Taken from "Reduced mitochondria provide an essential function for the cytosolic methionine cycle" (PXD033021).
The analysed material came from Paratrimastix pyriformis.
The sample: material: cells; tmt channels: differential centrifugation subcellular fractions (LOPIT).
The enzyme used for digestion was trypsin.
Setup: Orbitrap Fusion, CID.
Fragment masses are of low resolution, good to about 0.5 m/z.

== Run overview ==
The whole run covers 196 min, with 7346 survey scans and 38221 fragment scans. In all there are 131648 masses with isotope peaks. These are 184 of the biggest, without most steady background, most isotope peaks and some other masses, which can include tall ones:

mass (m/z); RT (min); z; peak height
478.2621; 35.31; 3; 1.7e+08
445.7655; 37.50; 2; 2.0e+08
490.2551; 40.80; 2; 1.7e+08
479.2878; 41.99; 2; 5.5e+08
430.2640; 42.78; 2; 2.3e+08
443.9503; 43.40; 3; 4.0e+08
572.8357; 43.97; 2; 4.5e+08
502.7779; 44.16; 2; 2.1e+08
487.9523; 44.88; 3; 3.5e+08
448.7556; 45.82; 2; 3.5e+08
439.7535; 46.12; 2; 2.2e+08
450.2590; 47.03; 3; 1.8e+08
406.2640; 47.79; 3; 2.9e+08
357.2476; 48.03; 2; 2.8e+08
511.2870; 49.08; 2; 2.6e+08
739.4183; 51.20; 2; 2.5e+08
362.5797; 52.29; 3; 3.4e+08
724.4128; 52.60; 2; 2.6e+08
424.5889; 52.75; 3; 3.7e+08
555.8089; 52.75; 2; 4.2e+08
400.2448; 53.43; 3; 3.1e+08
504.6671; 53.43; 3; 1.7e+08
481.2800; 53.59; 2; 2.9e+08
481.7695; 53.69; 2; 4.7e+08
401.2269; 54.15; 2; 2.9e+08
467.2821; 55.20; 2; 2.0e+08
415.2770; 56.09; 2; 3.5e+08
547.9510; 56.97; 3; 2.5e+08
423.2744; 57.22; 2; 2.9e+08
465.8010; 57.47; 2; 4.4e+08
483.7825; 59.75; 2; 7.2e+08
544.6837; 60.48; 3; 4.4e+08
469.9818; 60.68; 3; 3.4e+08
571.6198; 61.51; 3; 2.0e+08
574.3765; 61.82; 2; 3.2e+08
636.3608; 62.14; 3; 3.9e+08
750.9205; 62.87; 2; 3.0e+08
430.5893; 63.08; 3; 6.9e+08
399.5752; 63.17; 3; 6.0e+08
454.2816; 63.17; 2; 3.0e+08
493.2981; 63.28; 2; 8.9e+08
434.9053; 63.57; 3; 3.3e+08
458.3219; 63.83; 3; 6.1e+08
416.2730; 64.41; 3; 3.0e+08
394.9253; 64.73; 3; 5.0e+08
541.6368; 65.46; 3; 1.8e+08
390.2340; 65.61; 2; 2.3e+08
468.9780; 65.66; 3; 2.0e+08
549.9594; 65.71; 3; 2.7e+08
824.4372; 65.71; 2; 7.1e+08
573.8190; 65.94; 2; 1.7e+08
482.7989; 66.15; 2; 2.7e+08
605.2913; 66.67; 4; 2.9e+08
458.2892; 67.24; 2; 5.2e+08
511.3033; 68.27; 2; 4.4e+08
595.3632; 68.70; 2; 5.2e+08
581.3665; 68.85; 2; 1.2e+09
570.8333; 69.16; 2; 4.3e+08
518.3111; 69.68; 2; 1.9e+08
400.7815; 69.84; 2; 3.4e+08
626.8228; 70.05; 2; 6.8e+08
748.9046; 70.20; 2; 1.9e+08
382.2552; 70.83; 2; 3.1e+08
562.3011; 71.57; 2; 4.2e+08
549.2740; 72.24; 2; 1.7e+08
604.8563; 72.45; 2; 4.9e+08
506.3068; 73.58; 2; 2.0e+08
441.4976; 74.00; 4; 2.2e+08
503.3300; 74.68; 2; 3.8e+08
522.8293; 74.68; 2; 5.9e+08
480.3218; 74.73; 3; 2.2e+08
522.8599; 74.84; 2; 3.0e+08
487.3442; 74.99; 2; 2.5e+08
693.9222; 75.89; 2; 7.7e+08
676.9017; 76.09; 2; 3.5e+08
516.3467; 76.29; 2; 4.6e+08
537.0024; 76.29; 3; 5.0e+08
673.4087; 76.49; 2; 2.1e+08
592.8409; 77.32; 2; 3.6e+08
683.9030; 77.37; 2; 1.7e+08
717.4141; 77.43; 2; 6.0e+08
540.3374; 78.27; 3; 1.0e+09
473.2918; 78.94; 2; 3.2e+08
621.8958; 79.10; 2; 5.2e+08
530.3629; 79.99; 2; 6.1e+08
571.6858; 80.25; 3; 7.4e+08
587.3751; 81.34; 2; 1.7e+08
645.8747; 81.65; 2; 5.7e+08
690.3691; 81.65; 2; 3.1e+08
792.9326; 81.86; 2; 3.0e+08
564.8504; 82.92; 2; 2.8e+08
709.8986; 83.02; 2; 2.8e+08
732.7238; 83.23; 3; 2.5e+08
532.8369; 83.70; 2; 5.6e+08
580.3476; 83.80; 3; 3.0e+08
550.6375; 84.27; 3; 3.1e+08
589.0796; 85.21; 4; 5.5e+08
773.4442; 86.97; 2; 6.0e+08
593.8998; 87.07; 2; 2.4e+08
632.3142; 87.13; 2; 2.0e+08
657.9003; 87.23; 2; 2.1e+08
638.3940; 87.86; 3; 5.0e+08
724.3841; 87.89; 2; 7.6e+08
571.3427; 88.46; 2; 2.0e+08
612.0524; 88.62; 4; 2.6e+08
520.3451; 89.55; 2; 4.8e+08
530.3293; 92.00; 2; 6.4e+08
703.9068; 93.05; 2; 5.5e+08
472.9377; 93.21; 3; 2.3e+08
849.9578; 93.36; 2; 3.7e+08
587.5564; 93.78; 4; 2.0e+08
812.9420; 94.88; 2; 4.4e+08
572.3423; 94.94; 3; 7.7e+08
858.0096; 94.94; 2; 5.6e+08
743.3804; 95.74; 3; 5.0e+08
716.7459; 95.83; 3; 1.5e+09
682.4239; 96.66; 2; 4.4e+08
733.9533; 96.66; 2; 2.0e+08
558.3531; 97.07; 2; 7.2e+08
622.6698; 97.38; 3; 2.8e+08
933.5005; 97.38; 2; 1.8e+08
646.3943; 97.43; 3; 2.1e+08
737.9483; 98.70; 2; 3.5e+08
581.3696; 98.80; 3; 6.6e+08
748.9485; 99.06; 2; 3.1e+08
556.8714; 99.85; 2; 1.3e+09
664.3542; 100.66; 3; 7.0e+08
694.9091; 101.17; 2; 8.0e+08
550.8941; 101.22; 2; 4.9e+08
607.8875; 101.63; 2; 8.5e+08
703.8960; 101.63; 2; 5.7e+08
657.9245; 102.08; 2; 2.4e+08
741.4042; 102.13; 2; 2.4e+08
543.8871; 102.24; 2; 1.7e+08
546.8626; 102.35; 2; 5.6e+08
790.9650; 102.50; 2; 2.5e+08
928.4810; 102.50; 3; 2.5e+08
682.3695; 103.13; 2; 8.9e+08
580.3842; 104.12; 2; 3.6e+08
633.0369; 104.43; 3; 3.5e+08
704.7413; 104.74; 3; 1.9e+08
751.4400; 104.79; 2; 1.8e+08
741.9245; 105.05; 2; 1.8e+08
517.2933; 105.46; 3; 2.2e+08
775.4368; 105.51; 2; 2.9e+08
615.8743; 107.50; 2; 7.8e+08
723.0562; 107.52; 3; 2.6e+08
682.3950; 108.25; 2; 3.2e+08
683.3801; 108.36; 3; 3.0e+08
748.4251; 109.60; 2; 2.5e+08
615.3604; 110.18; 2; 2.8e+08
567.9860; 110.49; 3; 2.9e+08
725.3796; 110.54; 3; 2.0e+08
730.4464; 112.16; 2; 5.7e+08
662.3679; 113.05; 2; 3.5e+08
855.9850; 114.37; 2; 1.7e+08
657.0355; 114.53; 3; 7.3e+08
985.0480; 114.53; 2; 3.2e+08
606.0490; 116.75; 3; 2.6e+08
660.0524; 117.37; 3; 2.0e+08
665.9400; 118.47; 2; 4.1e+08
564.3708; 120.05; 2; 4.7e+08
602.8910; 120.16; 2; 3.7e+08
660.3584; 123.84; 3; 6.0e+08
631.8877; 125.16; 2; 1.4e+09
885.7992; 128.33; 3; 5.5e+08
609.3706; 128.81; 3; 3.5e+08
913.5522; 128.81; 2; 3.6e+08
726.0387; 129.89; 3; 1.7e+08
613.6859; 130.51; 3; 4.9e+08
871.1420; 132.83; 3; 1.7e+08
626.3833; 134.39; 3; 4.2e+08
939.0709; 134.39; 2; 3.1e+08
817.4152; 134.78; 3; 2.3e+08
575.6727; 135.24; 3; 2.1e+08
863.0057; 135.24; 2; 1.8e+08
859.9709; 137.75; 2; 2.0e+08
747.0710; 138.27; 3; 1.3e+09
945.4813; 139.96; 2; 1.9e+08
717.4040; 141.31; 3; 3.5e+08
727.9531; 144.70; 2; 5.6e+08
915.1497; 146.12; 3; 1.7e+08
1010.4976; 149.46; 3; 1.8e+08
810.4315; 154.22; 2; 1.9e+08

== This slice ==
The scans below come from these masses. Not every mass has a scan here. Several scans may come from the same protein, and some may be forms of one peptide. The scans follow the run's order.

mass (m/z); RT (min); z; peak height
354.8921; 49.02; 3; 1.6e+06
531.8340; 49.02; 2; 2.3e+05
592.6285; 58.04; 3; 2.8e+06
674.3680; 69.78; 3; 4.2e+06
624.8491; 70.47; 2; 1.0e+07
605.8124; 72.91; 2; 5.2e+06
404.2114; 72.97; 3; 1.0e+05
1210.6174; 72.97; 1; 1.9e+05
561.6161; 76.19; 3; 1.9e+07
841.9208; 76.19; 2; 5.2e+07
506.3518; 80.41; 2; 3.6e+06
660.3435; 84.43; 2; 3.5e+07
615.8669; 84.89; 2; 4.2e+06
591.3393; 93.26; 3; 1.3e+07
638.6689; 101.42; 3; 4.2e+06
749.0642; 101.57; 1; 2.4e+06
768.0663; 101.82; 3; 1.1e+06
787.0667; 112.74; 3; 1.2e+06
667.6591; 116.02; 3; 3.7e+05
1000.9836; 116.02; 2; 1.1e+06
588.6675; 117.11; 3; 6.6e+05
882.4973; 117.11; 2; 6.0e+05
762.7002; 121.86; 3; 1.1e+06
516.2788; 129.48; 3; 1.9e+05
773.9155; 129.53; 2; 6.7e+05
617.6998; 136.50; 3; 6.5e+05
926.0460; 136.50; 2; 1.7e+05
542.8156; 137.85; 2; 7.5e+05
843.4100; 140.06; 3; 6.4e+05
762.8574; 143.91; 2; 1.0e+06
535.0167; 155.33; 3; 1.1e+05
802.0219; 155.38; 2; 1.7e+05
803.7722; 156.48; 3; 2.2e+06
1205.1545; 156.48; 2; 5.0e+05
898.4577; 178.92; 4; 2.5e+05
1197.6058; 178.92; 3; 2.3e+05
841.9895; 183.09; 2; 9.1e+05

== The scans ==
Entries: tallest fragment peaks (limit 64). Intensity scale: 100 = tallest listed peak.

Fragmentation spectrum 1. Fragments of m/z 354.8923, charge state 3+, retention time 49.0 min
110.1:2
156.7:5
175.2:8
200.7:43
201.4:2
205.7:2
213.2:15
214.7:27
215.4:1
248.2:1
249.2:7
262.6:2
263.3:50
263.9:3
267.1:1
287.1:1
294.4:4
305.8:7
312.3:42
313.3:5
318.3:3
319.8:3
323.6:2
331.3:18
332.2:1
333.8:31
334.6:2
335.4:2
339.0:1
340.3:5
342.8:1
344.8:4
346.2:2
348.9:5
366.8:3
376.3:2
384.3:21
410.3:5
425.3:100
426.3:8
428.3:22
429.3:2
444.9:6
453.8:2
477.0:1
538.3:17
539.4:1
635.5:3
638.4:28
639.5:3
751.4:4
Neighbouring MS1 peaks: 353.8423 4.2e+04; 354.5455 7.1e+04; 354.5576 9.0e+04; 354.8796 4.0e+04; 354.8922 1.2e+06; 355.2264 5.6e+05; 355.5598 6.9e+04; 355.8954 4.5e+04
Fragment matches: 175.2 = y1, 312.3 = y2, 156.7 = y2²⁺, 425.3 = y3, 213.2 = y3²⁺, 538.3 = y4, 635.5 = y5, 318.3 = y5²⁺, 366.8 = y6²⁺, 331.3 = b1, 428.3 = b2, 214.7 = b2²⁺, 263.3 = b3²⁺, 638.4 = b4, 319.8 = b4²⁺, 751.4 = b5, 376.3 = b5²⁺, 444.9 = b6²⁺, 410.3 = b2-H2O, 110.1 = imm H, 426.3 = y3 iso1, 429.3 = b2 iso1, 539.4 = y4 iso1, 639.5 = b4 iso1
Candidates, best first:
- [TMT6plex]-TPPLIHR: 99%
Source protein: Serine/threonine-protein kinase CTR1 (PAPYR_4122, A0ABQ8UKI7)

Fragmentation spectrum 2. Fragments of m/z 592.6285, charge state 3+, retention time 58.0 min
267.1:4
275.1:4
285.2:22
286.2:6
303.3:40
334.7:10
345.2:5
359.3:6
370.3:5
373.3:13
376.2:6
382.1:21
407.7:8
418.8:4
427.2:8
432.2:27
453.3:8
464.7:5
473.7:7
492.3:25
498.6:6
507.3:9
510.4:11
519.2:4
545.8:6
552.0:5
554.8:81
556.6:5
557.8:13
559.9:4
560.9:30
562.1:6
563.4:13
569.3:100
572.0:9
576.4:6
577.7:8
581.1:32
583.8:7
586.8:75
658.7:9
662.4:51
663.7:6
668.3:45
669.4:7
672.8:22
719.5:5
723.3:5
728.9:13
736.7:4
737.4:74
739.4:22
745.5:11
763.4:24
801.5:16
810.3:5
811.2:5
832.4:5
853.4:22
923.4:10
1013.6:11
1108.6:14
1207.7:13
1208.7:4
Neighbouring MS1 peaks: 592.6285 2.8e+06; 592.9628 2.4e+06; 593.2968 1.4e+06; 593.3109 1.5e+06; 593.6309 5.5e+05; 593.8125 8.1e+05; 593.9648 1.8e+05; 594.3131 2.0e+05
Fragment matches: 303.3 = y2, 432.2 = y3, 569.3 = y4, 668.3 = y5, 334.7 = y5²⁺, 739.4 = y6, 370.3 = y6²⁺, 853.4 = y7, 427.2 = y7²⁺, 1013.6 = y8, 507.3 = y8²⁺, 557.8 = y9²⁺, 345.2 = b1, 492.3 = b2, 662.4 = b4, 763.4 = b5, 923.4 = b6, 519.2 = b7²⁺, 1108.6 = b8, 554.8 = b8²⁺, 1207.7 = b9, 672.8 = b10²⁺, 737.4 = b11²⁺, 801.5 = b12²⁺, 745.5 = b5-H2O, 453.3 = b6-H2O²⁺, 510.4 = b7-H2O²⁺, 545.8 = b8-H2O²⁺, 563.4 = a3, 586.8 = parent-H2O³⁺, 669.4 = y5 iso1, 1208.7 = b9 iso1
Candidates, best first:
- [TMT6plex]-DFVATC[Carbamidomethyl]NAVHEQR: 99%
Source protein: Serine/threonine-protein kinase CTR1 (PAPYR_4122, A0ABQ8UKI7)

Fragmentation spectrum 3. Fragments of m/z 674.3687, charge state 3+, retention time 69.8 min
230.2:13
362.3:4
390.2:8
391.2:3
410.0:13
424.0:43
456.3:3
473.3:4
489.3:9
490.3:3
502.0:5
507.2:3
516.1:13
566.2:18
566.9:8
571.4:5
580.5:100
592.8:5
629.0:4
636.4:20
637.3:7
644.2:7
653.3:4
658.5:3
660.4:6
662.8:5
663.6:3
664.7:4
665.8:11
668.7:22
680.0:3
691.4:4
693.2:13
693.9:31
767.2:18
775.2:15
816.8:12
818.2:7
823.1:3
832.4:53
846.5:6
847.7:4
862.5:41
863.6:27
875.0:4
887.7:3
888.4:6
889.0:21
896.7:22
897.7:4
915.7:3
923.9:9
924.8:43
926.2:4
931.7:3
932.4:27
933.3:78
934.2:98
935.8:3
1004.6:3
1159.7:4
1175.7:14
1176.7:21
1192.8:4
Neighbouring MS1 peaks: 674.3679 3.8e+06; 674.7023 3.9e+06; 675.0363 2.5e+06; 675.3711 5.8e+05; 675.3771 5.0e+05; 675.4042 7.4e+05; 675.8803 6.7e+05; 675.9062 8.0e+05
Fragment matches: 473.3 = y4, 636.4 = y5, 862.5 = y7, 1175.7 = y10, 767.2 = y11²⁺, 816.8 = y12²⁺, 390.2 = b1, 489.3 = b2, 846.5 = b3, 424.0 = b3²⁺, 516.1 = b5²⁺, 1159.7 = b6, 580.5 = b6²⁺, 629.0 = b7²⁺, 693.2 = b8²⁺, 775.2 = b9²⁺, 832.4 = b10²⁺, 923.9 = b12²⁺, 456.3 = y4-NH3, 362.3 = a1, 668.7 = parent-H2O³⁺, 490.3 = b2 iso1, 637.3 = y5 iso1, 847.7 = b3 iso1, 863.6 = y7 iso1
Candidates, best first:
- [TMT6plex]-C[Carbamidomethyl]VK[TMT6plex]PSEPEYNLAR: 99%
Source protein: Serine/threonine-protein kinase CTR1 (PAPYR_4122, A0ABQ8UKI7)

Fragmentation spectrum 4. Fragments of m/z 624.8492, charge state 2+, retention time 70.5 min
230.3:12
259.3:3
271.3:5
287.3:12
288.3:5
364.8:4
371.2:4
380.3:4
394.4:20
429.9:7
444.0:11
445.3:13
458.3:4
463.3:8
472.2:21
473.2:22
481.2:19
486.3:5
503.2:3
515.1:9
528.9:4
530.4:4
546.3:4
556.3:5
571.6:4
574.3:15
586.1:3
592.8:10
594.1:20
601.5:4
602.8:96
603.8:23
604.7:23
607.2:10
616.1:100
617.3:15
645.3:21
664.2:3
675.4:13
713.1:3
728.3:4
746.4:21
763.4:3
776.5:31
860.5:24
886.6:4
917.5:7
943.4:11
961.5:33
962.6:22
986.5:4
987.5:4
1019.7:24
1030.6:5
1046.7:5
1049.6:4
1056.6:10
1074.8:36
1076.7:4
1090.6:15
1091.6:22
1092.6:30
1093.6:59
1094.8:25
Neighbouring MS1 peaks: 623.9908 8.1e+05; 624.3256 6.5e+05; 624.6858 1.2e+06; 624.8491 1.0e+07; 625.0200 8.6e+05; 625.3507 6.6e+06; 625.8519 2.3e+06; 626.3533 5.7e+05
Fragment matches: 503.2 = y4, 675.4 = y6, 776.5 = y7, 287.3 = b1, 473.2 = b2, 574.3 = b3, 645.3 = b4, 746.4 = b5, 860.5 = b6, 961.5 = b7, 1074.8 = b8, 271.3 = y2-NH3, 371.2 = y3-H2O, 486.3 = y4-NH3, 556.3 = b3-H2O, 728.3 = b5-H2O, 943.4 = b7-H2O, 1056.6 = b8-H2O, 259.3 = a1, 445.3 = a2, 546.3 = a3, 617.3 = a4, 1046.7 = a8, 616.1 = parent-H2O²⁺
Candidates, best first:
- [TMT6plex]-GWTATNTLR: 99%
Source protein: Serine/threonine-protein kinase CTR1 (PAPYR_4122, A0ABQ8UKI7)

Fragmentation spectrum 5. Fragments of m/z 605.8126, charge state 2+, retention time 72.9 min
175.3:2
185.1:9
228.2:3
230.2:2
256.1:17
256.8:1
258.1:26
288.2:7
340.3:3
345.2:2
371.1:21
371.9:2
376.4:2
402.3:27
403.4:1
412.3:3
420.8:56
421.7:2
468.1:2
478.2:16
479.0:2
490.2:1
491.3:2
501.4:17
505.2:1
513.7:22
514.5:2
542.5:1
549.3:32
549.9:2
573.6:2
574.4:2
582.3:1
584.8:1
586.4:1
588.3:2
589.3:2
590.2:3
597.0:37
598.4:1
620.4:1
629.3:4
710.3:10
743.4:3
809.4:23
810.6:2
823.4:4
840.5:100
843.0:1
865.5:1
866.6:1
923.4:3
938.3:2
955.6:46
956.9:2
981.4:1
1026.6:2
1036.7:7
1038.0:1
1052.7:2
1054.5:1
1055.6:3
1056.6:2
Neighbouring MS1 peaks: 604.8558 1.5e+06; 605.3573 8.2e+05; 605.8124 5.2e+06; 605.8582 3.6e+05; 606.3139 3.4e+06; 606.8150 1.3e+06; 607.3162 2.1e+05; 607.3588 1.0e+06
Fragment matches: 175.3 = y1, 288.2 = y2, 402.3 = y3, 501.4 = y4, 629.3 = y5, 743.4 = y6, 840.5 = y7, 420.8 = y7²⁺, 955.6 = y8, 478.2 = y8²⁺, 1026.6 = y9, 513.7 = y9²⁺, 549.3 = y10²⁺, 185.1 = b2, 256.1 = b3, 371.1 = b4, 468.1 = b5, 582.3 = b6, 710.3 = b7, 809.4 = b8, 923.4 = b9, 1036.7 = b10, 823.4 = y7-NH3, 228.2 = a3, 597.0 = parent-H2O²⁺, 403.4 = y3 iso1
Candidates, best first:
- [Acetyl]-AAADPNQVNLR: 99%
Source protein: mRNA-decapping enzyme 1B (PAPYR_1239, A0ABQ8UTA5)

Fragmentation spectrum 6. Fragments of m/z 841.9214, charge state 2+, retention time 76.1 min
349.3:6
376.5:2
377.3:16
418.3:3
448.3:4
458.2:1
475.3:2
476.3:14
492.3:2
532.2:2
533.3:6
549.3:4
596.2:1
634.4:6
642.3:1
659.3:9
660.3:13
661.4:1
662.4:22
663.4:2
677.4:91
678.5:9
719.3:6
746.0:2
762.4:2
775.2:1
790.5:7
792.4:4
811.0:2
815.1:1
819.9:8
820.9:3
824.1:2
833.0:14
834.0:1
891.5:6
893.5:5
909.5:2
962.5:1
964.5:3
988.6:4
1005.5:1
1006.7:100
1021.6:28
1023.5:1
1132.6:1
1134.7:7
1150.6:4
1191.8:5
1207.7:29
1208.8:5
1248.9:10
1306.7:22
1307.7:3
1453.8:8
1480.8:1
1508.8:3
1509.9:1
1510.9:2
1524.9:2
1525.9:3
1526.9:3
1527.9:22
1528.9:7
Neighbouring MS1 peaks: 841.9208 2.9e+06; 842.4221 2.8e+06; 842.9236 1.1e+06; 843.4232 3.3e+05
Fragment matches: 492.3 = y4, 549.3 = y5, 677.4 = y6, 792.4 = y7, 893.5 = y8, 964.5 = y9, 1021.6 = y10, 1150.6 = y11, 1207.7 = y12, 1306.7 = y13, 377.3 = b1, 476.3 = b2, 533.3 = b3, 662.4 = b4, 719.3 = b5, 790.5 = b6, 891.5 = b7, 1006.7 = b8, 1134.7 = b9, 1191.8 = b10, 1248.9 = b11, 1508.8 = b13, 418.3 = y3-NH3, 475.3 = y4-NH3, 532.2 = y5-NH3, 659.3 = y6-H2O, 660.3 = y6-NH3, 988.6 = b8-H2O, 349.3 = a1, 448.3 = a2, 634.4 = a4, 833.0 = parent-H2O²⁺, 661.4 = y6-NH3 iso1, 663.4 = b4 iso1, 678.5 = y6 iso1, 1208.8 = y12 iso1, 1307.7 = y13 iso1, 1509.9 = b13 iso1
Candidates, best first:
- [TMT6plex]-FVGEGATDQGGPYR: 99%
Source protein: E3 ubiquitin-protein ligase HERC2 (PAPYR_6903, A0ABQ8UH86)

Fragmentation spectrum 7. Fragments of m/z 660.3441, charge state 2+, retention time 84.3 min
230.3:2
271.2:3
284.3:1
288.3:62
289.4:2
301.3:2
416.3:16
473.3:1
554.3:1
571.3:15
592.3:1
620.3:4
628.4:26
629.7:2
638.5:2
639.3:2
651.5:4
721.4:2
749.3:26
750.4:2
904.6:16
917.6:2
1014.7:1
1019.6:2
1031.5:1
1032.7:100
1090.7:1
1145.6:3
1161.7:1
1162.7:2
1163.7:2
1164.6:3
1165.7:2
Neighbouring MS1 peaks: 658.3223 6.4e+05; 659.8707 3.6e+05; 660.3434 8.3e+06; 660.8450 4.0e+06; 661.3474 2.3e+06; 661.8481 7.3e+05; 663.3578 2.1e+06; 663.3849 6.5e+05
Fragment matches: 288.3 = y2, 571.3 = y5, 904.6 = y8, 1019.6 = y9, 301.3 = b1, 416.3 = b2, 620.3 = b4, 749.3 = b5, 917.6 = b7, 1032.7 = b8, 1145.6 = b9, 271.2 = y2-NH3, 721.4 = a5, 651.5 = parent-H2O²⁺, 750.4 = b5 iso1
Candidates, best first:
- [TMT6plex]-ADGFEPADLR: 99%
Source protein: Glycyl-tRNA synthetase 1 (PAPYR_6673, A0ABQ8UH56)

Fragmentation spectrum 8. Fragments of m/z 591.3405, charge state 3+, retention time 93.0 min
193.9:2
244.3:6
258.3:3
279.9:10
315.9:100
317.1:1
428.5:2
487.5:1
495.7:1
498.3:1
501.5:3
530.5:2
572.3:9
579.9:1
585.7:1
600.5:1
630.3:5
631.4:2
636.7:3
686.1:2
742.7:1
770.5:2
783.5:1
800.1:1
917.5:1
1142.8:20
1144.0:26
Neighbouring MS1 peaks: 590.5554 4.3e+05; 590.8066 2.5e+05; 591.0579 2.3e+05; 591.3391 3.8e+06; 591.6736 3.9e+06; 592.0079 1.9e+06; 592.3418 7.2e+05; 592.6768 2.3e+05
Fragment matches: 501.5 = y4, 770.5 = y7, 917.5 = y8, 1142.8 = y10, 572.3 = y10²⁺, 193.9 = b1²⁺, 258.3 = b2²⁺, 630.3 = b3, 315.9 = b3²⁺, 636.7 = b9²⁺, 686.1 = b10²⁺, 631.4 = b3 iso1
Candidates, best first:
- [TMT6plex]-REDPQFGLVVLNR: 99%
Source protein: mRNA-decapping enzyme 1B (PAPYR_1239, A0ABQ8UTA5)

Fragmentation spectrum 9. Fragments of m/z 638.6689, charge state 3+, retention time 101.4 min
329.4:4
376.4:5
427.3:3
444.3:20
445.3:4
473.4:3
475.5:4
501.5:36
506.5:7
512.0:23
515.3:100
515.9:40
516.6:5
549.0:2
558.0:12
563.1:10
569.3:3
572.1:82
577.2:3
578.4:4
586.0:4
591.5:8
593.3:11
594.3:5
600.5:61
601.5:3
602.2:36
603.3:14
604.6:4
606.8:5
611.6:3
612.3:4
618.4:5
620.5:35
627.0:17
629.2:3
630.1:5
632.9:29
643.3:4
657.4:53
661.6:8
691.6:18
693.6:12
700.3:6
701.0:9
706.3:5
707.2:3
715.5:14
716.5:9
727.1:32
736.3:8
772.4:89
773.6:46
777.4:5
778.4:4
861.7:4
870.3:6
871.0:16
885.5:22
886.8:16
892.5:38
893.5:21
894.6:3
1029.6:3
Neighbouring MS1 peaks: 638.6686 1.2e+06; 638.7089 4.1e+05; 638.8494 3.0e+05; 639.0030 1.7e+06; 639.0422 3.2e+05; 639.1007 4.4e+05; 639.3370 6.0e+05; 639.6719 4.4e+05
Fragment matches: none made
Candidates, best first: none found

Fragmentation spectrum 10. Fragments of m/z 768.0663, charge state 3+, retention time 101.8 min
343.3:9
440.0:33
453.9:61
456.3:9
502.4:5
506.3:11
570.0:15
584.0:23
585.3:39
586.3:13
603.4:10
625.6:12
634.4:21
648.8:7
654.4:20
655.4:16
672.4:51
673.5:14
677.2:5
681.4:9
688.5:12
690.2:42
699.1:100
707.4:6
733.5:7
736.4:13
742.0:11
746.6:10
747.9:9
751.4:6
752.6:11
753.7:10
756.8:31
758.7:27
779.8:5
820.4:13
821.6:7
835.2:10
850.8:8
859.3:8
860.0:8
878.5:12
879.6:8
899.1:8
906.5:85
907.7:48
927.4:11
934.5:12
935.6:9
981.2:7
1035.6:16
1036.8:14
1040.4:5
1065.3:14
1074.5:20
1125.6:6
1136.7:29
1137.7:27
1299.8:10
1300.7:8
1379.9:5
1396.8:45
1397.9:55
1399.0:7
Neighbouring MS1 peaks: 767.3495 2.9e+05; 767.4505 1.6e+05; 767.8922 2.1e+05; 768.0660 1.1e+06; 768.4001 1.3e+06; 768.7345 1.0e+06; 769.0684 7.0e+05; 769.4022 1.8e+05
Fragment matches: 506.3 = y4, 634.4 = y5, 820.4 = y6, 934.5 = y7, 1035.6 = y8, 1136.7 = y9, 1299.8 = y10, 1396.8 = y11, 699.1 = y11²⁺, 859.3 = y14²⁺, 343.3 = b1, 456.3 = b2, 585.3 = b3, 672.4 = b4, 906.5 = b6, 453.9 = b6²⁺, 502.4 = b7²⁺, 584.0 = b8²⁺, 742.0 = b11²⁺, 835.2 = b12²⁺, 899.1 = b13²⁺, 1379.9 = y11-NH3, 751.4 = b5-H2O, 625.6 = b9-H2O²⁺, 878.5 = a6, 654.4 = b4-H2O or y16³⁺, 586.3 = b3 iso1, 673.5 = b4 iso1, 821.6 = y6 iso1, 907.7 = b6 iso1, 1300.7 = y10 iso1
Candidates, best first:
- [TMT6plex]-IIESPHPYTTNWQTMVR: 99%
Source protein: E3 ubiquitin-protein ligase HERC2 (PAPYR_6903, A0ABQ8UH86)

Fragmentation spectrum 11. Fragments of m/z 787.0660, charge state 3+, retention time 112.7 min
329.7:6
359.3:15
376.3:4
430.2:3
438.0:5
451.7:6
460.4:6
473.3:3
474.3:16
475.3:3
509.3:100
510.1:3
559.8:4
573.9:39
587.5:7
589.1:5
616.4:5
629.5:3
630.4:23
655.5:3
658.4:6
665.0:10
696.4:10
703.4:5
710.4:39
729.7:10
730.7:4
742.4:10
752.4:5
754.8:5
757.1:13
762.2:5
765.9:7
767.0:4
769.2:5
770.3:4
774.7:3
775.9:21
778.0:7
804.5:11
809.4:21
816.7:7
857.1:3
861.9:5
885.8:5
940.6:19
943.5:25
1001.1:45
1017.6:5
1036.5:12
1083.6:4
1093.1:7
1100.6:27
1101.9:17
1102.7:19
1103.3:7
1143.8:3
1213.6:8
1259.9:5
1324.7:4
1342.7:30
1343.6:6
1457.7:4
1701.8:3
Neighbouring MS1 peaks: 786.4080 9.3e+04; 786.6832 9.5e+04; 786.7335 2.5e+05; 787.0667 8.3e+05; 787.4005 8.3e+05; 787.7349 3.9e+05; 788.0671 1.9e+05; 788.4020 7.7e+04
Fragment matches: 359.3 = y3, 474.3 = y4, 752.4 = y6, 809.4 = y7, 940.6 = y8, 1100.6 = y9, 1213.6 = y10, 1342.7 = y11, 1457.7 = y12, 729.7 = y12²⁺, 1701.8 = y14, 587.5 = b1, 658.4 = b2, 1017.6 = b5, 509.3 = b5²⁺, 573.9 = b6²⁺, 1259.9 = b7, 710.4 = b8²⁺, 775.9 = b9²⁺, 804.5 = b10²⁺, 943.5 = b12²⁺, 1001.1 = b13²⁺, 1036.5 = b14²⁺, 1093.1 = b15²⁺, 1324.7 = y11-H2O, 630.4 = b7²⁺ or a2, 475.3 = y4 iso1, 1343.6 = y11 iso1
Candidates, best first:
- [TMT6plex]-K[TMT6plex]APFDELC[Carbamidomethyl]MGYDDALR: 99%
Source protein: Serine/threonine-protein kinase CTR1 (PAPYR_4122, A0ABQ8UKI7)

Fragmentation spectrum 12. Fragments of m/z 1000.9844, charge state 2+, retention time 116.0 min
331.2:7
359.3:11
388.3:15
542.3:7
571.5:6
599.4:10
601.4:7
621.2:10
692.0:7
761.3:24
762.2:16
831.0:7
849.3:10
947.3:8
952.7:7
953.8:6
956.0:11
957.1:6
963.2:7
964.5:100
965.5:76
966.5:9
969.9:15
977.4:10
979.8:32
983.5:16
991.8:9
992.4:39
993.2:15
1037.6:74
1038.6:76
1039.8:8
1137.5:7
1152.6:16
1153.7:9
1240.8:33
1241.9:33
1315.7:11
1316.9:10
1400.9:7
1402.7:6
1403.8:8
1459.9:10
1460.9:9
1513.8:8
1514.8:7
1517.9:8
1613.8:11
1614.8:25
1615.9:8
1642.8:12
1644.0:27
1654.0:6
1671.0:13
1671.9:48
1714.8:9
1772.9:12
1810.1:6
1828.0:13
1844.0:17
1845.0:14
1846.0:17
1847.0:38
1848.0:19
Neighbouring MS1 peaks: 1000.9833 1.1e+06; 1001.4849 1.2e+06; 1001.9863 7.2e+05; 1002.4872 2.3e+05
Fragment matches: 359.3 = y3, 601.4 = y5, 1037.6 = y8, 1152.6 = y9, 1315.7 = y10, 1402.7 = y11, 1459.9 = y12, 1613.8 = y14, 1671.0 = y15, 331.2 = b1, 388.3 = b2, 542.3 = b4, 599.4 = b5, 964.5 = b8, 1240.8 = b10, 1513.8 = b12, 1642.8 = b13, 571.5 = a5, 1614.8 = a13, 992.4 = parent-H2O²⁺, 965.5 = b8 iso1, 1153.7 = y9 iso1, 1316.9 = y10 iso1, 1460.9 = y12 iso1, 1514.8 = b12 iso1
Candidates, best first:
- [TMT6plex]-TGPGGSYDFEC[Carbamidomethyl]LEALR: 99%
Source protein: Serine/threonine-protein kinase CTR1 (PAPYR_4122, A0ABQ8UKI7)

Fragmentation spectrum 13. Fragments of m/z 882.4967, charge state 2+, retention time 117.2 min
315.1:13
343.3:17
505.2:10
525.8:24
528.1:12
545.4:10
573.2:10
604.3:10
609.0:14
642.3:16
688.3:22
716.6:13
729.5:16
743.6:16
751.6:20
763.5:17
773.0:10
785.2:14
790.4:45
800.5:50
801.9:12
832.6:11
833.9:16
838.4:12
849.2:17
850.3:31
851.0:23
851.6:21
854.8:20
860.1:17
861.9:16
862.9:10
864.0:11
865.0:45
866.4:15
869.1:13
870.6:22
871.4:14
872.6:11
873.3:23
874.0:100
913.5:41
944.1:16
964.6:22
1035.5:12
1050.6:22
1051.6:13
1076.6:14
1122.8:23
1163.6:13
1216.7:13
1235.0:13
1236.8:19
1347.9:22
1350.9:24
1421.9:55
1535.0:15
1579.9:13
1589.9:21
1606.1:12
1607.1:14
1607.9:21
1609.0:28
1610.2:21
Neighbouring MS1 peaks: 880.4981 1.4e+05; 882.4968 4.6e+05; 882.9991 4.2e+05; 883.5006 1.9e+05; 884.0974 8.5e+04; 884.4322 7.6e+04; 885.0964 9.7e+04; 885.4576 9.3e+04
Fragment matches: 688.3 = y6, 851.6 = y7, 964.6 = y8, 1035.5 = y9, 1122.8 = y10, 1236.8 = y11, 1350.9 = y12, 1421.9 = y13, 343.3 = b1, 642.3 = b4, 729.5 = b5, 800.5 = b6, 913.5 = b7, 1076.6 = b8, 1163.6 = b9, 1347.9 = b11, 1589.9 = b13, 1216.7 = b10-H2O, 315.1 = a1, 874.0 = parent-H2O²⁺
Candidates, best first:
- [TMT6plex]-LANNSAIYSAILER: 99%
Source protein: F-box domain-containing protein (PAPYR_6359, A0ABQ8UJT2)

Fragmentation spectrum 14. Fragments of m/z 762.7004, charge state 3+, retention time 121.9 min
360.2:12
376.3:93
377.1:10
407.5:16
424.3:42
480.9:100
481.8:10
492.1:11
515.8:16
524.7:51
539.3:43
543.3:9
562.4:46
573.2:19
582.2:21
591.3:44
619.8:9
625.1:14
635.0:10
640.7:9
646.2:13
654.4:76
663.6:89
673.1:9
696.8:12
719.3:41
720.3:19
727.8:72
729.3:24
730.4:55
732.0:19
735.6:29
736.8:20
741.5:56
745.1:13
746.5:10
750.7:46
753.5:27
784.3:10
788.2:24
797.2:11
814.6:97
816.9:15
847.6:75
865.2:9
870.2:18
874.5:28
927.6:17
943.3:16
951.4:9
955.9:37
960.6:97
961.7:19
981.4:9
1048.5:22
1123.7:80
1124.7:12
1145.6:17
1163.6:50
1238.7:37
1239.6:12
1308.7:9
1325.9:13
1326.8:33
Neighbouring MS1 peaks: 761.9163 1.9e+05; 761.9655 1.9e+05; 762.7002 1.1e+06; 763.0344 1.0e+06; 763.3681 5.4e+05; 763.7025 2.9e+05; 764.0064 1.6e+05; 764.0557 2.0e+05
Fragment matches: 376.3 = y1, 539.3 = y2, 654.4 = y3, 814.6 = y4, 1048.5 = y6, 1163.6 = y7, 582.2 = y7²⁺, 1326.8 = y8, 784.3 = y10²⁺, 591.3 = b3, 719.3 = b4, 847.6 = b5, 960.6 = b6, 1123.7 = b7, 562.4 = b7²⁺, 1238.7 = b8, 619.8 = b8²⁺, 1325.9 = b9, 663.6 = b9²⁺, 816.9 = b11²⁺, 874.5 = b12²⁺, 955.9 = b13²⁺, 377.1 = y1 iso1, 1124.7 = b7 iso1, 1239.6 = b8 iso1
Candidates, best first:
- [TMT6plex]-DFVQQLYDSM[Oxidation]C[Carbamidomethyl]DYK[TMT6plex]: 99%
Source protein: E3 ubiquitin-protein ligase HERC2 (PAPYR_6903, A0ABQ8UH86)

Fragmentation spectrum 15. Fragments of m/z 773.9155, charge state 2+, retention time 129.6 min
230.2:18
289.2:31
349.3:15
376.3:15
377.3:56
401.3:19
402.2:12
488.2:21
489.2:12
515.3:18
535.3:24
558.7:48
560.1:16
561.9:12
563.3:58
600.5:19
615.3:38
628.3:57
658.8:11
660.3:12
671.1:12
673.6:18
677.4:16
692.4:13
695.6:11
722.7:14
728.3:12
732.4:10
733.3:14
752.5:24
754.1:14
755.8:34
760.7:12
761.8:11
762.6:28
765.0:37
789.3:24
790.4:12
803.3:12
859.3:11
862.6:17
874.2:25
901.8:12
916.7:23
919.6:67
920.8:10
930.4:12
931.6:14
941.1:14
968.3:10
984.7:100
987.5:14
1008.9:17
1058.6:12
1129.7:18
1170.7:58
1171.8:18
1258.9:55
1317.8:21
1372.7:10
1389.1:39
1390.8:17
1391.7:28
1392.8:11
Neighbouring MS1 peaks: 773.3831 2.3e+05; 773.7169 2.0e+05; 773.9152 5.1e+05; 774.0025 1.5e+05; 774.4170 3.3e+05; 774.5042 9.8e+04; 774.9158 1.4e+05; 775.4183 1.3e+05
Fragment matches: 289.2 = y2, 673.6 = y6, 984.7 = y9, 1170.7 = y10, 377.3 = b1, 563.3 = b2, 660.3 = b3, 987.5 = b6, 1058.6 = b7, 1129.7 = b8, 1258.9 = b9, 1372.7 = b10, 401.3 = y3-NH3, 349.3 = a1, 535.3 = a2, 765.0 = parent-H2O²⁺, 1171.8 = y10 iso1
Candidates, best first:
- [TMT6plex]-FWPDVLAAENR: 99%
Source protein: Serine/threonine-protein kinase CTR1 (PAPYR_4122, A0ABQ8UKI7)

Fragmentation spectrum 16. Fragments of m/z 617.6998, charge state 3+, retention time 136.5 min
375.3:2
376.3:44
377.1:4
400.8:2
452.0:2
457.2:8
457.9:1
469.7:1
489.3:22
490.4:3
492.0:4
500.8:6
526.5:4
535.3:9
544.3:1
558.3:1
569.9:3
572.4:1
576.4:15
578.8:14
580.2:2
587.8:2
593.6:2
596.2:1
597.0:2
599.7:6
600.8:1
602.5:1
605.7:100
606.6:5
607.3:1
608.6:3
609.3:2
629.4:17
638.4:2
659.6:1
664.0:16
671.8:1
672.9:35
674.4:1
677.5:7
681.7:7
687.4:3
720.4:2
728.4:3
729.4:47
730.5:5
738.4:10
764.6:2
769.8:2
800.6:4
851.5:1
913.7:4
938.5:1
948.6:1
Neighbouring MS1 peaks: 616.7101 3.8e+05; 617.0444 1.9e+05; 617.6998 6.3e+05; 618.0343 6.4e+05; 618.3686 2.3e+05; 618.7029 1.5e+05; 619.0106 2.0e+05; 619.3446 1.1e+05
Fragment matches: 376.3 = y1, 489.3 = y2, 576.4 = y3, 677.5 = y4, 526.5 = y8²⁺, 687.4 = b5, 800.6 = b6, 913.7 = b7, 457.2 = b7²⁺, 500.8 = b8²⁺, 587.8 = b10²⁺, 638.4 = b11²⁺, 738.4 = b13²⁺, 535.3 = b9-H2O²⁺, 578.8 = b10-H2O²⁺, 629.4 = b11-H2O²⁺, 672.9 = b12-H2O²⁺, 729.4 = b13-H2O²⁺, 377.1 = y1 iso1, 490.4 = y2 iso1
Candidates, best first:
- [TMT6plex]-GTLADLLSSSTSLK[TMT6plex]: 99%
Source protein: Serine/threonine-protein kinase CTR1 (PAPYR_4122, A0ABQ8UKI7)

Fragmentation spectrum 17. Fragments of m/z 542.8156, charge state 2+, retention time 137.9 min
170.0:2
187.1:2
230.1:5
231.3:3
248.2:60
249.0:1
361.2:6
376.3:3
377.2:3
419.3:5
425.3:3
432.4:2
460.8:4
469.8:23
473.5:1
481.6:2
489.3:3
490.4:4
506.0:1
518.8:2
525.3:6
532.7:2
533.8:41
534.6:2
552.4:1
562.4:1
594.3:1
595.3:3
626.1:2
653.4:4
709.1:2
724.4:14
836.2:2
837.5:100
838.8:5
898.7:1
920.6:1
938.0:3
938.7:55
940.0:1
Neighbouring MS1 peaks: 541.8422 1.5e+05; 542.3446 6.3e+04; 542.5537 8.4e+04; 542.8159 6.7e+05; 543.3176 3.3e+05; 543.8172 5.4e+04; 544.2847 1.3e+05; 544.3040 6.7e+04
Fragment matches: 248.2 = y2, 361.2 = y3, 432.4 = y4, 595.3 = y5, 377.2 = b1, 490.4 = b2, 653.4 = b3, 724.4 = b4, 837.5 = b5, 938.7 = b6, 230.1 = y2-H2O, 533.8 = parent-H2O²⁺
Candidates, best first:
- [TMT6plex]-FLYAITQ: 99%
Source protein: E3 ubiquitin-protein ligase HERC2 (PAPYR_6903, A0ABQ8UH86)

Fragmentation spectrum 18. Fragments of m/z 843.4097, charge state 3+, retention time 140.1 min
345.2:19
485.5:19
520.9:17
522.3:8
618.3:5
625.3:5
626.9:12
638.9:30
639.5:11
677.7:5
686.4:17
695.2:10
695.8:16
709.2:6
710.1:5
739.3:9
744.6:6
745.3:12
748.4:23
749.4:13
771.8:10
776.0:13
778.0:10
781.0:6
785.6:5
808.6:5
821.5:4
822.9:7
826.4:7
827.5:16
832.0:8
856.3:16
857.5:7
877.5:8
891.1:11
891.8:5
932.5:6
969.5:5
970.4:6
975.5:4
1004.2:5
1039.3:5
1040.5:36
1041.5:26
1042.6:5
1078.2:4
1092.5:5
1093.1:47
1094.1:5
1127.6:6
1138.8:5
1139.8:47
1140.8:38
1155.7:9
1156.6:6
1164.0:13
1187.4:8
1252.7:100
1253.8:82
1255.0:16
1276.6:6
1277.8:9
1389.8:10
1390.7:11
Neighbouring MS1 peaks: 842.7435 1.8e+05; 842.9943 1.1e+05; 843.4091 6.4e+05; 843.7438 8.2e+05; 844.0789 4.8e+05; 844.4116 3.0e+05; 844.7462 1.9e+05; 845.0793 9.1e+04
Fragment matches: 522.3 = y4, 748.4 = y6, 877.5 = y7, 1155.7 = y9, 1252.7 = y10, 626.9 = y10²⁺, 1389.8 = y11, 695.2 = y11²⁺, 1092.5 = y18²⁺, 345.2 = b1, 709.2 = b4, 856.3 = b5, 969.5 = b6, 485.5 = b6²⁺, 1139.8 = b8, 1276.6 = b9, 638.9 = b9²⁺, 826.4 = b12²⁺, 891.1 = b13²⁺, 1004.2 = b15²⁺, 686.4 = y11-H2O²⁺, 745.3 = y12²⁺ or b11²⁺, 1040.5 = y8 or b7, 749.4 = y6 iso1, 1140.8 = b8 iso1, 1156.6 = y9 iso1, 1253.8 = y10 iso1
Candidates, best first:
- [TMT6plex]-N[Deamidated]FGC[Carbamidomethyl]FLAVHPDYEPEFVTR: 99%
Source protein: E3 ubiquitin-protein ligase HERC2 (PAPYR_6903, A0ABQ8UH86)

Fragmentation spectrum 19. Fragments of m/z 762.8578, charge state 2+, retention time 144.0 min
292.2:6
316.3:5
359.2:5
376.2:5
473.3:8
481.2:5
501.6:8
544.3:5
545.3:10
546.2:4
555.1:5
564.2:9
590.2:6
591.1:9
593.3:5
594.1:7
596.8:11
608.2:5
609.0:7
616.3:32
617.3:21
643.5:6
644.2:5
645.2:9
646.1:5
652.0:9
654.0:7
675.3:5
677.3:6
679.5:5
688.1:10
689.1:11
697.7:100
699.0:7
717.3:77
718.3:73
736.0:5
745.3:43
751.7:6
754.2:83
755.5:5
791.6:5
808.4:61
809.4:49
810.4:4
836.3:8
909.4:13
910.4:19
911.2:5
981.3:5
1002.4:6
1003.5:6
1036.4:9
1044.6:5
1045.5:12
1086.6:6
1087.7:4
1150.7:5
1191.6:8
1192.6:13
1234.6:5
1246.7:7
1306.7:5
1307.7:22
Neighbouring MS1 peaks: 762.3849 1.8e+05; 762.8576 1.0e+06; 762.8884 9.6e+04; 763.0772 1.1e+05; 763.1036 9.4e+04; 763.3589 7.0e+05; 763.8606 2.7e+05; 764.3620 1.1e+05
Fragment matches: 481.2 = y4, 808.4 = y7, 909.4 = y8, 359.2 = b1, 545.3 = b2, 616.3 = b3, 717.3 = b4, 1044.6 = b7, 1191.6 = b8, 1306.7 = b9, 316.3 = y3-H2O, 754.2 = parent-H2O²⁺, 546.2 = b2 iso1
Candidates, best first:
- [TMT6plex]-EWATPDDFDSL: 99%
Source protein: E3 ubiquitin-protein ligase HERC2 (PAPYR_6903, A0ABQ8UH86)

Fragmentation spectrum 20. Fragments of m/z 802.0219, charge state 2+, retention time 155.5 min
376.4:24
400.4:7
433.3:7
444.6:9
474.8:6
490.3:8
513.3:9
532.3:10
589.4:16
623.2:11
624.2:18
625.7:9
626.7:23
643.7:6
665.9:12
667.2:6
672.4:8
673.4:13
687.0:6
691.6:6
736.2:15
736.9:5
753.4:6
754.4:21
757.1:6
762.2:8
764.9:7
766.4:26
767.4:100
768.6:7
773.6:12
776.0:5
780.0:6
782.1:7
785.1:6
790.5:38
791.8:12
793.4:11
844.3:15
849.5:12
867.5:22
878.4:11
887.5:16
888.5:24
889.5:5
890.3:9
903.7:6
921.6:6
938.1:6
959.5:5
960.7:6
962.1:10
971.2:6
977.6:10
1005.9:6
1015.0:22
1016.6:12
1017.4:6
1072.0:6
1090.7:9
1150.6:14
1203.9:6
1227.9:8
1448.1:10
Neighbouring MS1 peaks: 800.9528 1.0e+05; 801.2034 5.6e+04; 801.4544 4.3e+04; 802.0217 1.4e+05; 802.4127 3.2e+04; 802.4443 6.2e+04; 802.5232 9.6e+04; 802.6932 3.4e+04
Fragment matches: 376.4 = y1, 532.3 = y3, 589.4 = y4, 849.5 = y6, 977.6 = y7, 1090.7 = y8, 1203.9 = y9, 400.4 = b2, 513.3 = b3, 626.7 = b4, 754.4 = b5, 867.5 = b6, 1227.9 = b10, 960.7 = y7-NH3, 736.2 = y5 or b5-H2O
Candidates, best first:
- [TMT6plex]-GILLQLFGGVK[TMT6plex]: 99%
Source protein: DNA replication licensing factor MCM6 (PAPYR_5824, A0ABQ8UM58)

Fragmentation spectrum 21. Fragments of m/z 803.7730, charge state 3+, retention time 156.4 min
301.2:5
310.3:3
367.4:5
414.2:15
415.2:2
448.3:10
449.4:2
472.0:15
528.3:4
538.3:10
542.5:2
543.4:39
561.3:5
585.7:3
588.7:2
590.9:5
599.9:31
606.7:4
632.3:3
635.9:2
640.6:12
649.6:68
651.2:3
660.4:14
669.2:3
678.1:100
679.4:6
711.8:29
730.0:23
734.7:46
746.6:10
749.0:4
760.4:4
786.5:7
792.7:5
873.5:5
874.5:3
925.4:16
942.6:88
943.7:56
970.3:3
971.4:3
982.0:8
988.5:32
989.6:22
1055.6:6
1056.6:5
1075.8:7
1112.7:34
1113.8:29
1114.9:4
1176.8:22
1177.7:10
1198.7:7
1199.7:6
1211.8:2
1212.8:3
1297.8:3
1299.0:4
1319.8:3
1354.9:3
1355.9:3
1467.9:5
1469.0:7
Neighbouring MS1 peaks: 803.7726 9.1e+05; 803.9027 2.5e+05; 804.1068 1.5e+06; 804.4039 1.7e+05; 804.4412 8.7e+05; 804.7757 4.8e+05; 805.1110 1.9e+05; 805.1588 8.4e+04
Fragment matches: 448.3 = y3, 561.3 = y4, 746.6 = y6, 942.6 = y8, 472.0 = y8²⁺, 1055.6 = y9, 1112.7 = y10, 1211.8 = y11, 606.7 = y11²⁺, 711.8 = y13²⁺, 760.4 = b6, 873.5 = b7, 988.5 = b8, 1198.7 = b10, 599.9 = b10²⁺, 1297.8 = b11, 649.6 = b11²⁺, 1354.9 = b12, 678.1 = b12²⁺, 1467.9 = b13, 734.7 = b13²⁺, 925.4 = b17²⁺, 982.0 = b18²⁺, 590.9 = b10-H2O²⁺, 640.6 = b11-H2O²⁺, 543.4 = y4-H2O or b9²⁺, 449.4 = y3 iso1, 874.5 = b7 iso1, 943.7 = y8 iso1, 989.6 = b8 iso1, 1056.6 = y9 iso1, 1113.8 = y10 iso1, 1199.7 = b10 iso1, 1355.9 = b12 iso1
Candidates, best first:
- [TMT6plex]-SAAGDELDPLVGLPVNALC[Carbamidomethyl]LR: 99%
Source protein: E3 ubiquitin-protein ligase HERC2 (PAPYR_6903, A0ABQ8UH86)

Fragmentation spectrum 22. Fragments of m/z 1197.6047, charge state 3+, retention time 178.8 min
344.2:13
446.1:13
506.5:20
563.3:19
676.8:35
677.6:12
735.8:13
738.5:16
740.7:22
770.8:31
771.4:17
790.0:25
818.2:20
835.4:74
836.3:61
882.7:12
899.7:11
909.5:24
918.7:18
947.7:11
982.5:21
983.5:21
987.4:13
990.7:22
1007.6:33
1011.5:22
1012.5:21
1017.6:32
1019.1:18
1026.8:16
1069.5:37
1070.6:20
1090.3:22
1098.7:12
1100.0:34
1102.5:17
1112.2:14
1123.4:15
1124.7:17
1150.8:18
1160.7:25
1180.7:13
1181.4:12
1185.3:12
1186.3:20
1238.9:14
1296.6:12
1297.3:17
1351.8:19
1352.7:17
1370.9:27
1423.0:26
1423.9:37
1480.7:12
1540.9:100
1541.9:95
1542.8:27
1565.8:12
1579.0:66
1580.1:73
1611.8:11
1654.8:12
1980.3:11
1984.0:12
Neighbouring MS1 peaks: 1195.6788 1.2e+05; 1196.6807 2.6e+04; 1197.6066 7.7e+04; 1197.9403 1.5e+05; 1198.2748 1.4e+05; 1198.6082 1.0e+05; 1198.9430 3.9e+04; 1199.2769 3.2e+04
Fragment matches: 446.1 = y4, 738.5 = y6, 835.4 = y7, 982.5 = y8, 1069.5 = y9, 1296.6 = y11, 1540.9 = y13, 770.8 = y13²⁺, 1611.8 = y14, 1011.5 = b7, 506.5 = b7²⁺, 1124.7 = b8, 1238.9 = b9, 1351.8 = b10, 1423.0 = b11, 1579.0 = b13, 918.7 = b16²⁺, 1980.3 = b18, 990.7 = b18²⁺, 1180.7 = y10-NH3, 909.5 = b16-H2O²⁺, 344.2 = a2, 983.5 = a7, 1070.6 = y9 iso1, 1352.7 = b10 iso1, 1541.9 = y13 iso1, 1580.1 = b13 iso1
Candidates, best first:
- [TMT6plex]-AAEYAYLLNLAGVGAEGSAPFVQSFPYEVDGR: 90%
Source protein: Peptidase M28 domain-containing protein (PAPYR_2383, A0ABQ8US22)

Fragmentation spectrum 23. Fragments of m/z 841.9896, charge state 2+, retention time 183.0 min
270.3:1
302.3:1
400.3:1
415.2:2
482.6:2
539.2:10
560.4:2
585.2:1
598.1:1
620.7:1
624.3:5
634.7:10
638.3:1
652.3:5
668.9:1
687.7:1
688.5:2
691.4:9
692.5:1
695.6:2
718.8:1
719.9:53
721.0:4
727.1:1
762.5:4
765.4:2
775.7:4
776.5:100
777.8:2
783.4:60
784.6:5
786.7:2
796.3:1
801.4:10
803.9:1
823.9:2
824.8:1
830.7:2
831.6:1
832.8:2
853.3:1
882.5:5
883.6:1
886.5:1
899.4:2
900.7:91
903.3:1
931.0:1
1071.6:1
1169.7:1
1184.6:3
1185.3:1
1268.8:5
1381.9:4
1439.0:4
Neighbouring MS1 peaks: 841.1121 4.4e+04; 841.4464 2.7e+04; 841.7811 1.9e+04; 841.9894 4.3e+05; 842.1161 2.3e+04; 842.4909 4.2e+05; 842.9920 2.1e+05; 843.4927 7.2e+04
Fragment matches: 783.4 = y8, 801.4 = b5, 900.7 = b6, 1268.8 = b10, 1381.9 = b11, 1439.0 = b12
Candidates, best first:
- [TMT6plex]-GIC[Carbamidomethyl]QIVPGDVLGIL: 99%
Source protein: E3 ubiquitin-protein ligase HERC2 (PAPYR_6903, A0ABQ8UH86)

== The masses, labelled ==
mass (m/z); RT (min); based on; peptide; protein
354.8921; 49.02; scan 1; [TMT6plex]-TPPLIHR; Serine/threonine-protein kinase CTR1 (A0ABQ8UKI7)
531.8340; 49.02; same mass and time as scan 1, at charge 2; [TMT6plex]-TPPLIHR; Serine/threonine-protein kinase CTR1 (A0ABQ8UKI7)
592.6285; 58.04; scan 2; [TMT6plex]-DFVATC[Carbamidomethyl]NAVHEQR; Serine/threonine-protein kinase CTR1 (A0ABQ8UKI7)
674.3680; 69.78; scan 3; [TMT6plex]-C[Carbamidomethyl]VK[TMT6plex]PSEPEYNLAR; Serine/threonine-protein kinase CTR1 (A0ABQ8UKI7)
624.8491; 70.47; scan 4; [TMT6plex]-GWTATNTLR; Serine/threonine-protein kinase CTR1 (A0ABQ8UKI7)
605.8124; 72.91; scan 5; [Acetyl]-AAADPNQVNLR; mRNA-decapping enzyme 1B (A0ABQ8UTA5)
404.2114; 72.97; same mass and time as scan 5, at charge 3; [Acetyl]-AAADPNQVNLR; mRNA-decapping enzyme 1B (A0ABQ8UTA5)
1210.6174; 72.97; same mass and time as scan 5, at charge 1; [Acetyl]-AAADPNQVNLR; mRNA-decapping enzyme 1B (A0ABQ8UTA5)
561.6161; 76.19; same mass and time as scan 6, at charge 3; [TMT6plex]-FVGEGATDQGGPYR; E3 ubiquitin-protein ligase HERC2 (A0ABQ8UH86)
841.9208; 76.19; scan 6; [TMT6plex]-FVGEGATDQGGPYR; E3 ubiquitin-protein ligase HERC2 (A0ABQ8UH86)
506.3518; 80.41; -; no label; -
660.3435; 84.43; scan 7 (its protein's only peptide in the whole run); [TMT6plex]-ADGFEPADLR; Glycyl-tRNA synthetase 1 (A0ABQ8UH56) (rests on one peptide)
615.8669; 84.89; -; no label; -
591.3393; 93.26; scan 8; [TMT6plex]-REDPQFGLVVLNR; mRNA-decapping enzyme 1B (A0ABQ8UTA5)
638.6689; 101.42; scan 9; no label; -
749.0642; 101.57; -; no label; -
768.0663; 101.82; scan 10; [TMT6plex]-IIESPHPYTTNWQTMVR; E3 ubiquitin-protein ligase HERC2 (A0ABQ8UH86)
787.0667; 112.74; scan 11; [TMT6plex]-K[TMT6plex]APFDELC[Carbamidomethyl]MGYDDALR; Serine/threonine-protein kinase CTR1 (A0ABQ8UKI7)
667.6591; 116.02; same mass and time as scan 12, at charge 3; [TMT6plex]-TGPGGSYDFEC[Carbamidomethyl]LEALR; Serine/threonine-protein kinase CTR1 (A0ABQ8UKI7)
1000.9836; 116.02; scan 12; [TMT6plex]-TGPGGSYDFEC[Carbamidomethyl]LEALR; Serine/threonine-protein kinase CTR1 (A0ABQ8UKI7)
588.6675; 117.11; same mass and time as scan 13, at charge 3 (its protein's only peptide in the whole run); [TMT6plex]-LANNSAIYSAILER; F-box domain-containing protein (A0ABQ8UJT2) (rests on one peptide)
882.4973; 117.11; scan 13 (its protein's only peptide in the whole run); [TMT6plex]-LANNSAIYSAILER; F-box domain-containing protein (A0ABQ8UJT2) (rests on one peptide)
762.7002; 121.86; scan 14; [TMT6plex]-DFVQQLYDSM[Oxidation]C[Carbamidomethyl]DYK[TMT6plex]; E3 ubiquitin-protein ligase HERC2 (A0ABQ8UH86)
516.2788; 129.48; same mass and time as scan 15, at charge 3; [TMT6plex]-FWPDVLAAENR; Serine/threonine-protein kinase CTR1 (A0ABQ8UKI7)
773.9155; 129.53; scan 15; [TMT6plex]-FWPDVLAAENR; Serine/threonine-protein kinase CTR1 (A0ABQ8UKI7)
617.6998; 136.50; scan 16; [TMT6plex]-GTLADLLSSSTSLK[TMT6plex]; Serine/threonine-protein kinase CTR1 (A0ABQ8UKI7)
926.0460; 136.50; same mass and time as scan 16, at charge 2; [TMT6plex]-GTLADLLSSSTSLK[TMT6plex]; Serine/threonine-protein kinase CTR1 (A0ABQ8UKI7)
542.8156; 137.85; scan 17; [TMT6plex]-FLYAITQ; E3 ubiquitin-protein ligase HERC2 (A0ABQ8UH86)
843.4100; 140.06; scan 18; [TMT6plex]-N[Deamidated]FGC[Carbamidomethyl]FLAVHPDYEPEFVTR; E3 ubiquitin-protein ligase HERC2 (A0ABQ8UH86)
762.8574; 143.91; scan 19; [TMT6plex]-EWATPDDFDSL; E3 ubiquitin-protein ligase HERC2 (A0ABQ8UH86)
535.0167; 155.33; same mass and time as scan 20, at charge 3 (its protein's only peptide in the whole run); [TMT6plex]-GILLQLFGGVK[TMT6plex]; DNA replication licensing factor MCM6 (A0ABQ8UM58) (rests on one peptide)
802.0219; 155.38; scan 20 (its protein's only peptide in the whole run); [TMT6plex]-GILLQLFGGVK[TMT6plex]; DNA replication licensing factor MCM6 (A0ABQ8UM58) (rests on one peptide)
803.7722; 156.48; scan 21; [TMT6plex]-SAAGDELDPLVGLPVNALC[Carbamidomethyl]LR; E3 ubiquitin-protein ligase HERC2 (A0ABQ8UH86)
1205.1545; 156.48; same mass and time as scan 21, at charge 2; [TMT6plex]-SAAGDELDPLVGLPVNALC[Carbamidomethyl]LR; E3 ubiquitin-protein ligase HERC2 (A0ABQ8UH86)
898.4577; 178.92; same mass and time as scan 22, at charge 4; [TMT6plex]-AAEYAYLLNLAGVGAEGSAPFVQSFPYEVDGR; Peptidase M28 domain-containing protein (A0ABQ8US22)
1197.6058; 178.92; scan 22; [TMT6plex]-AAEYAYLLNLAGVGAEGSAPFVQSFPYEVDGR; Peptidase M28 domain-containing protein (A0ABQ8US22)
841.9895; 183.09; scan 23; [TMT6plex]-GIC[Carbamidomethyl]QIVPGDVLGIL; E3 ubiquitin-protein ligase HERC2 (A0ABQ8UH86)

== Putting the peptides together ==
- Scans 1, 2, 3, 4, 11, 12, 15 and 16: 8 peptides of Serine/threonine-protein kinase CTR1 (PAPYR_4122, A0ABQ8UKI7). These scans cover residues 2001-2014, 2036-2042, 2430-2445, 2574-2586, 2661-2676, 2781-2800 and 2834-2846 of its 2880 residues.
- Scans 5 and 8: 2 peptides of mRNA-decapping enzyme 1B (PAPYR_1239, A0ABQ8UTA5). These scans cover residues 2-12 and 58-70 of its 323 residues.
- Scans 6, 10, 14, 17, 18, 19, 21 and 23: 8 peptides of E3 ubiquitin-protein ligase HERC2 (PAPYR_6903, A0ABQ8UH86). These scans cover residues 3378-3394, 3464-3482, 3489-3502, 3700-3720, 3828-3841, 3995-4005, 4060-4073 and 4190-4196 of its 4214 residues.